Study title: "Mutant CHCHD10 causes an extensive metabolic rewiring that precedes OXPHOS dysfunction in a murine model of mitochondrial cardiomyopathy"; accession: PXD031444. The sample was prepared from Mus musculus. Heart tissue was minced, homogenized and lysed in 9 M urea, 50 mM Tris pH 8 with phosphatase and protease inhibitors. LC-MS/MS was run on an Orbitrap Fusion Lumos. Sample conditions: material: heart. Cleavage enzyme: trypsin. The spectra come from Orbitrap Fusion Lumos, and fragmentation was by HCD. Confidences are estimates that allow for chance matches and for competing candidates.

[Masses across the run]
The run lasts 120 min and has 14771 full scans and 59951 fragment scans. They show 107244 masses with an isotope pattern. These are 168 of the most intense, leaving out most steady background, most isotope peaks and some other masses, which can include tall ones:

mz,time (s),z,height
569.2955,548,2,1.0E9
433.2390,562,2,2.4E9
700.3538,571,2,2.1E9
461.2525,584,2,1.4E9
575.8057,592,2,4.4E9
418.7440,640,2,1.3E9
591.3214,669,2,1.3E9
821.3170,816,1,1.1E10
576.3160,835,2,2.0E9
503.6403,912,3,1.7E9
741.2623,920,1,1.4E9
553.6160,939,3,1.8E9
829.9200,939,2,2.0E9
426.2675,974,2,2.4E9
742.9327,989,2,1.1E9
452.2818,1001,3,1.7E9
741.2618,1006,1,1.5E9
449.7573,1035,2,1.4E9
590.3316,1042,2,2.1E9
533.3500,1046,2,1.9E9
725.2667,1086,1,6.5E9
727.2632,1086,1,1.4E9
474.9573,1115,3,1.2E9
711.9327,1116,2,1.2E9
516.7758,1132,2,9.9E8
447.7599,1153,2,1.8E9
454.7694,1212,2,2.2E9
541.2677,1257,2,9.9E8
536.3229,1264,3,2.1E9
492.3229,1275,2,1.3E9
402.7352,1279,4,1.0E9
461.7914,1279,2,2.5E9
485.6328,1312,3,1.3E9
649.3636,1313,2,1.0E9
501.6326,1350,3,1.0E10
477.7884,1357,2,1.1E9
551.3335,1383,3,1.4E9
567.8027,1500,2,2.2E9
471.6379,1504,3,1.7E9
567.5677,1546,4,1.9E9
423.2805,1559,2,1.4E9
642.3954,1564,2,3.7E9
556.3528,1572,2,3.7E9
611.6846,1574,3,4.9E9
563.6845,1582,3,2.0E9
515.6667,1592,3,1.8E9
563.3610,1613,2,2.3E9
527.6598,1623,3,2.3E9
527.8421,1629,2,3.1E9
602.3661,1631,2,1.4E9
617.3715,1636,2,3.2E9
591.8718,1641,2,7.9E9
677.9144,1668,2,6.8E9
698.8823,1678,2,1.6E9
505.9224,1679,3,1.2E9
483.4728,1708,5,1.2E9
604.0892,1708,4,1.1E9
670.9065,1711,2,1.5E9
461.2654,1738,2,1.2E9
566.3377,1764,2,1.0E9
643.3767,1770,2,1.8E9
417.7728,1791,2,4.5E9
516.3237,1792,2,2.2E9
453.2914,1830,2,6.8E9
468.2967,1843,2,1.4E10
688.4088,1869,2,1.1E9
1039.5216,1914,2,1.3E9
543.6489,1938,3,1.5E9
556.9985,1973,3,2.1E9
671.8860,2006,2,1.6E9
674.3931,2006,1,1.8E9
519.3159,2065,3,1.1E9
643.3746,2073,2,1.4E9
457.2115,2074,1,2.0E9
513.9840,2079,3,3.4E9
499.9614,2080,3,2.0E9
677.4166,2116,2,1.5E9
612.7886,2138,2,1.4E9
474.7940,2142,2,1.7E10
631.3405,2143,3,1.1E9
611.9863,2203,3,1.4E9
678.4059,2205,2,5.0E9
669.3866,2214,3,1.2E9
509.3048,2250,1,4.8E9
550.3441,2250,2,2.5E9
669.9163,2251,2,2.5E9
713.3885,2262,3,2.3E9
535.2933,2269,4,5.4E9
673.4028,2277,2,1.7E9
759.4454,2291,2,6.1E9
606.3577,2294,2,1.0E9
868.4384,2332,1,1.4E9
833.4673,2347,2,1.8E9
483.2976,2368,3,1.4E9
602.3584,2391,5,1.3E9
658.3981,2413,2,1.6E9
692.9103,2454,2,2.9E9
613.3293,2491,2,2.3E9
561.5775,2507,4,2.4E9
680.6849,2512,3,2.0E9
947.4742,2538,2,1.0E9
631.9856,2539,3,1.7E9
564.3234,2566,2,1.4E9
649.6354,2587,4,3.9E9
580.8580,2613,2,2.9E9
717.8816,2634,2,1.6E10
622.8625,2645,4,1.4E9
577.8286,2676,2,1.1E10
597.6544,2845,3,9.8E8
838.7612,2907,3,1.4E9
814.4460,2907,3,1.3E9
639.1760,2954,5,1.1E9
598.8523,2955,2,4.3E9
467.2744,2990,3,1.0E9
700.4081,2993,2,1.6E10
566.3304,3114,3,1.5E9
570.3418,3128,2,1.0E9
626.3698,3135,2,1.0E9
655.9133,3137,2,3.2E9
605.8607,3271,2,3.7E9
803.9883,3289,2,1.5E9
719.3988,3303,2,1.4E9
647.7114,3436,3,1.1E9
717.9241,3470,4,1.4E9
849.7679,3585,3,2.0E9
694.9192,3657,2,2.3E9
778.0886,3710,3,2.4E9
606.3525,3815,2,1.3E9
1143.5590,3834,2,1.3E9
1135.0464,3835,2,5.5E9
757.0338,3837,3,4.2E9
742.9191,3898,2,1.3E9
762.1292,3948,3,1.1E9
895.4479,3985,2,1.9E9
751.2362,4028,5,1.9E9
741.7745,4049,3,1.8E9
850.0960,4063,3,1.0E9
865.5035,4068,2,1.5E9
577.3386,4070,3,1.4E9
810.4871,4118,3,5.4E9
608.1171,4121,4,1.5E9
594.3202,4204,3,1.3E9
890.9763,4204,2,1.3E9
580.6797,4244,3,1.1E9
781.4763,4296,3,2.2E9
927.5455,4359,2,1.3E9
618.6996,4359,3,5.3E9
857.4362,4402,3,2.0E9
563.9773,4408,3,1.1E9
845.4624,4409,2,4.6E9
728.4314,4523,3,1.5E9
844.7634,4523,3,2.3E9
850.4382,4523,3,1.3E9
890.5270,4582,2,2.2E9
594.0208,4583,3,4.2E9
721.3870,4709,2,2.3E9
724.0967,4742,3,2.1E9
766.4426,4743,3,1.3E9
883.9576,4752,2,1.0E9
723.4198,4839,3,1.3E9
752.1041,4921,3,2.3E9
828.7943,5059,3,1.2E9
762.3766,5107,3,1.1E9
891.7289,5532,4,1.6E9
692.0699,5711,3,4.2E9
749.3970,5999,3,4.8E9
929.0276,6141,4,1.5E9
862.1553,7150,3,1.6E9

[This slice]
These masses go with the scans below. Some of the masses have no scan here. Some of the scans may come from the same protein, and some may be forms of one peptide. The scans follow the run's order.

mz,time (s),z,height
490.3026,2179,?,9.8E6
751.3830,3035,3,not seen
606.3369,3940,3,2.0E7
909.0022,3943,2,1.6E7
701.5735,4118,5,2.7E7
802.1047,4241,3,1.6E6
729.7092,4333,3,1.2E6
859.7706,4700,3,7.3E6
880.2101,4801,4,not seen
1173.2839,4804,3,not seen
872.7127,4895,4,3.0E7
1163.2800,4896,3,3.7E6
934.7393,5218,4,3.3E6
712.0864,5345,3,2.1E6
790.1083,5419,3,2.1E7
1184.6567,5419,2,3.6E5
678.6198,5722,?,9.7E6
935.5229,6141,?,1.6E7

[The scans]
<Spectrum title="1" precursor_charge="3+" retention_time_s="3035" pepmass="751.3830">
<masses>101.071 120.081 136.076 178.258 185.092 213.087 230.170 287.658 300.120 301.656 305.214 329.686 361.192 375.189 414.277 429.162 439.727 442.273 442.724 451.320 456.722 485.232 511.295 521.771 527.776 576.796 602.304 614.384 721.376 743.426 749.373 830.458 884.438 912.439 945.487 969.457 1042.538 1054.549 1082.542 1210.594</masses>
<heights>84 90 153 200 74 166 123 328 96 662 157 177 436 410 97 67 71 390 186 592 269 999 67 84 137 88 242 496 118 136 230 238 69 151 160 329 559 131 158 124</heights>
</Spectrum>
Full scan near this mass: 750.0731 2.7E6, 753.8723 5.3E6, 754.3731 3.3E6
Proposed sequence: (+304.21)-HC(+57.02)FYGLQPDSEYK(+304.21)
Estimated probability: 99%
Labelled peaks: b5++ (485.232), b2++ (301.656), y1 (451.320), y6 (1042.538), y2 (614.384), b3++ (375.189), b1 (442.273), b5 (969.457), b4++ (456.722), b2 (602.304), y4 (830.458), b3 (749.373), internal-PD (213.087), y5 (945.487), b6 (1082.542), cleaved tag (305.214), imm. Y (136.076), b4 (912.439), y3 (743.426), a6 (1054.549), b7 (1210.594), a3 (721.376), a1 (414.277), internal-PDS (300.120), imm. F (120.081), y7-H2O++ (576.796), imm. Q (101.071), y6++ (521.771), internal-PD-CO (185.092), a4 (884.438), internal-PDSE (429.162)

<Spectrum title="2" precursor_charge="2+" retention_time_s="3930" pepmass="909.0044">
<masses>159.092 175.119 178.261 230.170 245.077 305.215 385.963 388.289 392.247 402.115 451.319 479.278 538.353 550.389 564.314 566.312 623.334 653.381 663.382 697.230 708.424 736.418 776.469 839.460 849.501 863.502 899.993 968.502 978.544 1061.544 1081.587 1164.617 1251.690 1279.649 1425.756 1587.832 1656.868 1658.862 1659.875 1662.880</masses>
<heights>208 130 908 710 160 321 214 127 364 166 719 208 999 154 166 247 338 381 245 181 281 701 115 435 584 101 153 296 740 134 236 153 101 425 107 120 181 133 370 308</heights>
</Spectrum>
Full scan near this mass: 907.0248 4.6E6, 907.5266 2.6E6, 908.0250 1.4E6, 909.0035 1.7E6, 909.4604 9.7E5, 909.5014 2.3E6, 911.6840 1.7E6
Proposed sequence: (+304.21)-SSSGLLEWDSK(+304.21)
Estimated probability: 99%
Labelled peaks: y2 (538.353), b7 (978.544), y1 (451.319), b5 (736.418), b6 (849.501), y4 (839.460), b9 (1279.649), y3 (653.381), b1 (392.247), b4 (623.334), cleaved tag (305.215), y5 (968.502), a5 (708.424), b3 (566.312), y6 (1081.587), b2 (479.278), imm. W (159.092), b8 (1164.617), prec-H2O++ (899.993), y10 (1425.756), y8 (1251.690)

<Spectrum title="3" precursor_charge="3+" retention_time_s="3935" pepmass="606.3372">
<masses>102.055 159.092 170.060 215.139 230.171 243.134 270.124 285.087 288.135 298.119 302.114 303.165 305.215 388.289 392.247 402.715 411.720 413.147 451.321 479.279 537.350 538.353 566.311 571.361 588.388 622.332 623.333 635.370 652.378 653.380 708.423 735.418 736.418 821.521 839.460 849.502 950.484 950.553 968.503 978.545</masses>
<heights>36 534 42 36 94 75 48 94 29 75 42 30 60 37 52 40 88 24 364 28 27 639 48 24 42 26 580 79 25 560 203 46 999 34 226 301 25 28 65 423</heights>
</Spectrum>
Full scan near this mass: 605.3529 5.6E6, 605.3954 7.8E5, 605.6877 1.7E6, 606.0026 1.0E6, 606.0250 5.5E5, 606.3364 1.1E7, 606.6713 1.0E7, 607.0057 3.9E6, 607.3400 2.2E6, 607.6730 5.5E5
Same neutral mass as scan 2, in a different charge state and at about the same time. Shared peaks include scan 2's b5, b6, b7, y1, y2, y3, y4 and y5.
Proposed sequence: (+304.21)-SSSGLLEWDSK(+304.21)
Estimated probability: 99%
Labelled peaks: b5 (736.418), y2 (538.353), b4 (623.333), y3 (653.380), imm. W (159.092), b7 (978.545), y1 (451.321), b6 (849.502), y4 (839.460), a5 (708.423), y4-NH3++ (411.720), y3-H2O (635.370), internal-LE (243.134), y5 (968.503), cleaved tag (305.215), b1 (392.247), b3 (566.311), internal-WD (302.114), imm. E (102.055), internal-LE-CO (215.139), a7 (950.553), b2 (479.279), y5-H2O (950.484)

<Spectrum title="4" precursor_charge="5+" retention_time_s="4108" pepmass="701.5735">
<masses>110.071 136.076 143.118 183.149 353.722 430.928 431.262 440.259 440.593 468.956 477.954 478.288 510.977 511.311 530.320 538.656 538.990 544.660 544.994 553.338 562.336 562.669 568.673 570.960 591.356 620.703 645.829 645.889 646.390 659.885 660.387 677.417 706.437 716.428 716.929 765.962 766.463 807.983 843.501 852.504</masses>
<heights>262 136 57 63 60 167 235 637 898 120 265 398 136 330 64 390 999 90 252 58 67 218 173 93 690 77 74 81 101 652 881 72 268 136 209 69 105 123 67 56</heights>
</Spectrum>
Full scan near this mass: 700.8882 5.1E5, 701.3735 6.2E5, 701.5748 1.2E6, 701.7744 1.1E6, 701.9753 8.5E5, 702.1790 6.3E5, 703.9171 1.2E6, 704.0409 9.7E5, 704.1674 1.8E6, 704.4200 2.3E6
Proposed sequence: (+304.21)-TTGIVM(+15.99)DSGDGVTHTVPIYEGYALPHAILR
Estimated probability: 60%
Labelled peaks: y6 (706.437), imm. H (110.071), imm. Y (136.076), b4 (677.417), y6++ (353.722)

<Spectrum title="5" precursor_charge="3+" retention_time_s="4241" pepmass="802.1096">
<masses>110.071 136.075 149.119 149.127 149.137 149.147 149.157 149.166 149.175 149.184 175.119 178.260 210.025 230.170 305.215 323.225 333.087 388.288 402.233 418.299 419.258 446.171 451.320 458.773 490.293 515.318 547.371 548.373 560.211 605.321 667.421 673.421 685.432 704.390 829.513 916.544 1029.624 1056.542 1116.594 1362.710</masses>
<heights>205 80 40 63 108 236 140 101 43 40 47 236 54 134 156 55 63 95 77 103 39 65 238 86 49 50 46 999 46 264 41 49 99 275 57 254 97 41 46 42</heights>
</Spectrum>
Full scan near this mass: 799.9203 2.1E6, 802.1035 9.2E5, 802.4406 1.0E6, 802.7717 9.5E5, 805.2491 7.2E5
Proposed sequence: (+304.21)-NADVVLLC(+57.02)GDLNMHPK(+304.21)
Estimated probability: 90%
Labelled peaks: y2 (548.373), b4 (704.390), b3 (605.321), b6 (916.544), y1 (451.320), imm. H (110.071), cleaved tag (305.215), y3 (685.432), b7 (1029.624), internal-LC(+57.02)GD (446.171), internal-C(+57.02)GD (333.087), b2 (490.293), y3-H2O (667.421), b1 (419.258)

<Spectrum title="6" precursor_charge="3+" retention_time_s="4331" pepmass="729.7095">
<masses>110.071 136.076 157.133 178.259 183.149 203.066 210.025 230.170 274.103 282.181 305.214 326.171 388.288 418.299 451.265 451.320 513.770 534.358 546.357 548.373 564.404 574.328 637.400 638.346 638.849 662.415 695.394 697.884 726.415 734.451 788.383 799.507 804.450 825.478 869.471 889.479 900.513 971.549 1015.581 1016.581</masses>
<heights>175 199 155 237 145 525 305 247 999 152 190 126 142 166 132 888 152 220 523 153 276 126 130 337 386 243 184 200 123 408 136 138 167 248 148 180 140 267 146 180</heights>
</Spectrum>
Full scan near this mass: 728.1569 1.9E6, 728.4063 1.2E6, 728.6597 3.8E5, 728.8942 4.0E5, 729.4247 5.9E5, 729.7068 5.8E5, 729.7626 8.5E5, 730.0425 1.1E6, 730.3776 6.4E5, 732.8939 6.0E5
Proposed sequence: SDALETLGFLNHYQM(+15.99)K(+304.21)
Estimated probability: 85%
Labelled peaks: b3 (274.103), y1 (451.320), b2 (203.066), y4-CH4SO (825.478), y3-CH4SO (662.415), y2-CH4SO (534.358), imm. Y (136.076), cleaved tag (305.214), y4 (889.479), imm. H (110.071), y5++ (513.770), y3 (726.415)

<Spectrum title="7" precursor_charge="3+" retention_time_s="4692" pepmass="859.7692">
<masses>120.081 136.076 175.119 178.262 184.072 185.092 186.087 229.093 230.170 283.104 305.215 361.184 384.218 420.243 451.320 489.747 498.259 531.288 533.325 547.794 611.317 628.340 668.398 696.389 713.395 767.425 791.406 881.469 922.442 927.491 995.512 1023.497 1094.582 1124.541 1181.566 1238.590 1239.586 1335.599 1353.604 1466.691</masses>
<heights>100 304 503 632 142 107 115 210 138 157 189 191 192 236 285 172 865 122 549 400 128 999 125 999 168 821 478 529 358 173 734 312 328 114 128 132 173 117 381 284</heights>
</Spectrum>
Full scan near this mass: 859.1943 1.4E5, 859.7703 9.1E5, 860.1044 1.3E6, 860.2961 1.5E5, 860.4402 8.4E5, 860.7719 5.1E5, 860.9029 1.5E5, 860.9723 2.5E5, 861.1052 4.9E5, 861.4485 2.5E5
Proposed sequence: (+304.21)-DLYANTVLSGGTTMYPDIADR
Estimated probability: 90%
Labelled peaks: b3 (696.389), b4 (767.425), b2 (533.325), b5 (881.469), y1 (175.119), imm. Y (136.076), b1 (420.243), y3 (361.184), cleaved tag (305.215), a3 (668.398)

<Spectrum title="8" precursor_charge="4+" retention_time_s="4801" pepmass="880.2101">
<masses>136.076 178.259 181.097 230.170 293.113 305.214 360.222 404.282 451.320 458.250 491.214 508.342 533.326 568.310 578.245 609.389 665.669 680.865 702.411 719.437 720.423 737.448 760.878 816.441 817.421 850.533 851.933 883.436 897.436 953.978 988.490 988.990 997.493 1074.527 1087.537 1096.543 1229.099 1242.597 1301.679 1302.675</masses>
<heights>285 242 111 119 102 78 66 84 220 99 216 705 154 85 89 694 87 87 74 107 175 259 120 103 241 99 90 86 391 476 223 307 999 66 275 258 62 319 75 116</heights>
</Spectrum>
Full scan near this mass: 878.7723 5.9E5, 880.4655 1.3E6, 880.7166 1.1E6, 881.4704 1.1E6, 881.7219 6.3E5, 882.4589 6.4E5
Proposed sequence: (+304.21)-VEPADRYPQC(+57.02)LC(+57.02)LSPTYELALQTGK(+304.21)
Estimated probability: 90%
Labelled peaks: b14++ (997.493), y2 (508.342), y3 (609.389), b13++ (953.978), b12++ (897.436), b18++ (1242.597), b14-H2O++ isotope (988.990), imm. Y (136.076), b16-H2O++ (1087.537), y4 (737.448), b16++ (1096.543), b11++ (817.421), b14-H2O++ (988.490), y1 (451.320), internal-PTYE (491.214), y4-NH3 (720.423), b2 (533.326), b10++ (760.878), y4-H2O (719.437), b5 (816.441), internal-YE (293.113), y5 (850.533), b9++ (680.865), b7++ (568.310), b1 (404.282), cleaved tag (305.214), y4-H2O++ (360.222)

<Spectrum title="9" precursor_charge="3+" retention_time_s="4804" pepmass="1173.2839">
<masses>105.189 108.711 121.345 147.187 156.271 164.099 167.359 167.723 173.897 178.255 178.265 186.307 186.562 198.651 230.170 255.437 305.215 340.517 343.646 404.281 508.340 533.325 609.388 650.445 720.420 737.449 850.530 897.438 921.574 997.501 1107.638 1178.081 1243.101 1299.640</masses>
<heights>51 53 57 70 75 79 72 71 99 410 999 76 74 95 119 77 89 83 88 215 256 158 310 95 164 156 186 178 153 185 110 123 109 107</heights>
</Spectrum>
The same neutral mass as scan 8, at another charge and at about the same time. The peaks in common include that scan's b1, b2, b12++, b14++, y2, y3, y4 and y5.
Proposed sequence: (+304.21)-VEPADRYPQC(+57.02)LC(+57.02)LSPTYELALQTGK(+304.21)
Estimated probability: 90%
Labelled peaks: y3 (609.388), y2 (508.340), b1 (404.281), y5 (850.530), b14++ (997.501), b12++ (897.438), y4-NH3 (720.420), b2 (533.325), y4 (737.449), y6 (921.574), b17++ (1178.081), cleaved tag (305.215)

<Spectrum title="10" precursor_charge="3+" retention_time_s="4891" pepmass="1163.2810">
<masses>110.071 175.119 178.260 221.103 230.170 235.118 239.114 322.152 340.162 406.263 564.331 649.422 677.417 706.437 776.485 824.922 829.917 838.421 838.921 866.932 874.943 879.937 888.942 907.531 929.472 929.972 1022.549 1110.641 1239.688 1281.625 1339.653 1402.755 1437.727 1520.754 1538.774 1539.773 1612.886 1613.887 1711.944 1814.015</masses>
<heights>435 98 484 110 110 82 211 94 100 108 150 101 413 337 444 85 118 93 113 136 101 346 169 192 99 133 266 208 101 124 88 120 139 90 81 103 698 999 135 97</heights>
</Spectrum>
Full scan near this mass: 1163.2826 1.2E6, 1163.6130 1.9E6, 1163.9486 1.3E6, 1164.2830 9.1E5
Proposed sequence: (+304.21)-TTGIVMDSGDGVTHTVPIYEGYALPHAILR
Estimated probability: 99%
Labelled peaks: y14 isotope (1613.887), y14 (1612.886), b5 (776.485), imm. H (110.071), b4 (677.417), b15-H2O++ (879.937), y6 (706.437), b7 (1022.549), internal-TH (239.114), y10 (1110.641), b6 (907.531), b15++ (888.942), b3 (564.331), b12 (1437.727), y15 (1711.944), b16-H2O++ isotope (929.972), b10 (1281.625), y12 (1402.755), b14++ isotope (838.921), internal-TH-H2O (221.103), b1 (406.263), b13 isotope (1539.773), y11 (1239.688), a4 (649.422), internal-THT (340.162), b16-H2O++ (929.472), y1 (175.119), internal-THT-H2O (322.152), b14++ (838.421), b13-H2O (1520.754), internal-PH (235.118), b13 (1538.774)

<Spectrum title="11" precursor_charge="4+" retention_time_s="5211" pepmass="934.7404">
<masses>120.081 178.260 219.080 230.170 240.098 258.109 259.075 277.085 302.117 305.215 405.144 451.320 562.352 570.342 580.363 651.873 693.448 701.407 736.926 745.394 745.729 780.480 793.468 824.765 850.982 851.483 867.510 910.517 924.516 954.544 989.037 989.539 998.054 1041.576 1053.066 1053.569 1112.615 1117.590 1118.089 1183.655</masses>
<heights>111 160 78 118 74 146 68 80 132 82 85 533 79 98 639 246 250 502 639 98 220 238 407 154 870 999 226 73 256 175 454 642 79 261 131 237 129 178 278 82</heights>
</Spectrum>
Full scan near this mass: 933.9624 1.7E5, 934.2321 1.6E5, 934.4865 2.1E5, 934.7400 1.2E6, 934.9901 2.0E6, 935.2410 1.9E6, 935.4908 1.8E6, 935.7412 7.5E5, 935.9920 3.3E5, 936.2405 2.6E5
Proposed sequence: (+304.21)-EK(+304.21)LC(+57.02)YVALDFEQEM(+15.99)ATAASSSSLEK(+304.21)
Estimated probability: 98%
Labelled peaks: b9++ isotope (851.483), b9++ (850.982), b11++ isotope (989.539), y2 (580.363), b7++ (736.926), y1 (451.320), b6++ (701.407), b11++ (989.037), b8++ (793.468), b13++ isotope (1118.089), y7 (1041.576), b10++ (924.516), y3 (693.448), b5++ (651.873), y4 (780.480), b12++ isotope (1053.569), y5 (867.510), b13++ (1117.590), y6 (954.544), internal-EQ (258.109), b12++ (1053.066), y8 (1112.615), imm. F (120.081), b4++ (570.342), internal-QEM(+15.99) (405.144), y9 (1183.655), cleaved tag (305.215), internal-EM(+15.99) (277.085), y2-H2O (562.352), internal-M(+15.99)A (219.080), internal-EQ-H2O (240.098), internal-EM(+15.99)-H2O (259.075)

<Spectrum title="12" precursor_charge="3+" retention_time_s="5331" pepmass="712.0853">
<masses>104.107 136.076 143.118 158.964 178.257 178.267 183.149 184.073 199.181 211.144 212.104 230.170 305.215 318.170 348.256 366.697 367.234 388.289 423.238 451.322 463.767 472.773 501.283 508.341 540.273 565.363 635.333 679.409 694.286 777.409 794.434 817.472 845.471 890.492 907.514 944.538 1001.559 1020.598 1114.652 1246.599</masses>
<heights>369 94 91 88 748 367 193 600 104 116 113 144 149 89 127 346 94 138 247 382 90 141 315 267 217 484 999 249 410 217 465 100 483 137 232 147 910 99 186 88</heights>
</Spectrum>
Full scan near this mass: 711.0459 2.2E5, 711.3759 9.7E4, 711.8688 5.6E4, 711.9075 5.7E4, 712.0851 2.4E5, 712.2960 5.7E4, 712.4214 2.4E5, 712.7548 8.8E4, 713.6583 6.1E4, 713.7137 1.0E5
Proposed sequence: (+304.21)-NSEPLVGIILDNGGK(+304.21)
Estimated probability: 99%
Labelled peaks: b3 (635.333), b7 (1001.559), y3 (565.363), b5 (845.471), y5 (794.434), y1 (451.322), y2 (508.341), y4 (679.409), y6 (907.514), y5-NH3 (777.409), internal-PL-CO (183.149), b8 (1114.652), cleaved tag (305.215), b6 (944.538), y6-NH3 (890.492), internal-PL (211.144), a5 (817.472), y7 (1020.598), internal-PLVG (367.234)

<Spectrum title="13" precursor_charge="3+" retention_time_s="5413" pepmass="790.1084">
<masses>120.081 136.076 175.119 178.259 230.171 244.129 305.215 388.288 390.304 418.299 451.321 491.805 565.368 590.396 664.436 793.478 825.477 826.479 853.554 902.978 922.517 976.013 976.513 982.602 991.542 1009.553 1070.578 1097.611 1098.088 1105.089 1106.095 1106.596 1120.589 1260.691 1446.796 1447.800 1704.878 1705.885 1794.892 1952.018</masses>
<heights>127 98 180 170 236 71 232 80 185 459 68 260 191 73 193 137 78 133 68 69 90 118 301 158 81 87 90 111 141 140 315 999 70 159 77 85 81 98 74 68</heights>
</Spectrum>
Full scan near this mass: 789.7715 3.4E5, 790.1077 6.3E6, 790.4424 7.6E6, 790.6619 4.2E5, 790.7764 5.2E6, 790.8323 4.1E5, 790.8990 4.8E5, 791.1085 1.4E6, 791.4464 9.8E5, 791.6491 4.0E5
Proposed sequence: (+304.21)-IFVEESVYDEFVK(+304.21)R
Estimated probability: 99%
Labelled peaks: b1 (418.299), y5++ (491.805), cleaved tag (305.215), b3 (664.436), b2 (565.368), a1 (390.304), y1 (175.119), y7 (1260.691), y5 (982.602), b4 (793.478), imm. F (120.081), y13++ (976.013), y11 isotope (1705.885), imm. Y (136.076), b5 (922.517), b6 (1009.553), y9 isotope (1447.800), b6-H2O (991.542), y11 (1704.878), y9 (1446.796), y2-NH3 (590.396), y4 (853.554)

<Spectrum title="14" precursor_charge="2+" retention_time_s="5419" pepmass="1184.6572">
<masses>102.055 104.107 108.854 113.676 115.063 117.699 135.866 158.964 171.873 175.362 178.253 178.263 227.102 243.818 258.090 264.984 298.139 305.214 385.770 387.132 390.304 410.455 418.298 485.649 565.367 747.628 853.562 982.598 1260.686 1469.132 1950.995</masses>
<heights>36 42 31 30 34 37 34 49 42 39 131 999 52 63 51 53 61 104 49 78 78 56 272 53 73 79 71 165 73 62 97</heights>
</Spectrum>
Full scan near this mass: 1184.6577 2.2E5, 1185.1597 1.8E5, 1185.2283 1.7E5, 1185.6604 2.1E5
Same neutral mass as scan 13, in a different charge state and at about the same time. The peaks in common include that scan's b1, b2, y4, y5 and y7.
Proposed sequence: (+304.21)-IFVEESVYDEFVK(+304.21)R
Estimated probability: 90%
Labelled peaks: b1 (418.298), y5 (982.598), cleaved tag (305.214), y13 (1950.995), a1 (390.304), b2 (565.367), y7 (1260.686), y4 (853.562), imm. E (102.055)

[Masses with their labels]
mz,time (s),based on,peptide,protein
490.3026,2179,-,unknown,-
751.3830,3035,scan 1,(+304.21)-HC(+57.02)FYGLQPDSEYK(+304.21),Col14a1
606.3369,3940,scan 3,(+304.21)-SSSGLLEWDSK(+304.21),Hnrnpl
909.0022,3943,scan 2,(+304.21)-SSSGLLEWDSK(+304.21),Hnrnpl
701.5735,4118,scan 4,(+304.21)-TTGIVM(+15.99)DSGDGVTHTVPIYEGYALPHAILR (uncertain),"Actg1 (or a close relative), if the peptide is right"
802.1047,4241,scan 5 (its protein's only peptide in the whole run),(+304.21)-NADVVLLC(+57.02)GDLNMHPK(+304.21),Smpd2 (rests on one peptide)
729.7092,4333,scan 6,SDALETLGFLNHYQM(+15.99)K(+304.21),Hnrnpl
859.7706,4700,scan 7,(+304.21)-DLYANTVLSGGTTMYPDIADR,a variant or close relative of Actg1
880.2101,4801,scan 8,(+304.21)-VEPADRYPQC(+57.02)LC(+57.02)LSPTYELALQTGK(+304.21),Ddx19a
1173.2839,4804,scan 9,(+304.21)-VEPADRYPQC(+57.02)LC(+57.02)LSPTYELALQTGK(+304.21),Ddx19a
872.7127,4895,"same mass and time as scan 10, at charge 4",(+304.21)-TTGIVMDSGDGVTHTVPIYEGYALPHAILR,Actg1 (or a close relative)
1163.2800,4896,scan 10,(+304.21)-TTGIVMDSGDGVTHTVPIYEGYALPHAILR,Actg1 (or a close relative)
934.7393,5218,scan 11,(+304.21)-EK(+304.21)LC(+57.02)YVALDFEQEM(+15.99)ATAASSSSLEK(+304.21),Actg1 (or a close relative)
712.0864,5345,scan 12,(+304.21)-NSEPLVGIILDNGGK(+304.21),Col14a1
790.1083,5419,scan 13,(+304.21)-IFVEESVYDEFVK(+304.21)R,Aldh1a1
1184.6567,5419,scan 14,(+304.21)-IFVEESVYDEFVK(+304.21)R,Aldh1a1
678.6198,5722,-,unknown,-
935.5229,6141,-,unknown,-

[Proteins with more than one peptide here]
- Scans 1 and 12: 2 peptides of Collagen alpha-1(XIV) chain (Col14a1, Q80X19). These scans cover residues 973-985 and 1313-1327 of its 1797 residues.
- Scans 2, 3 and 6: 2 peptides of Heterogeneous nuclear ribonucleoprotein L (Hnrnpl, Q8R081). These scans cover residues 539-565 of its 586 residues.
- Scans 7, 10 and 11: 3 peptides of Actin, cytoplasmic 2 (Actg1, P63260) or of its close relatives. Scan 4 may belong here too.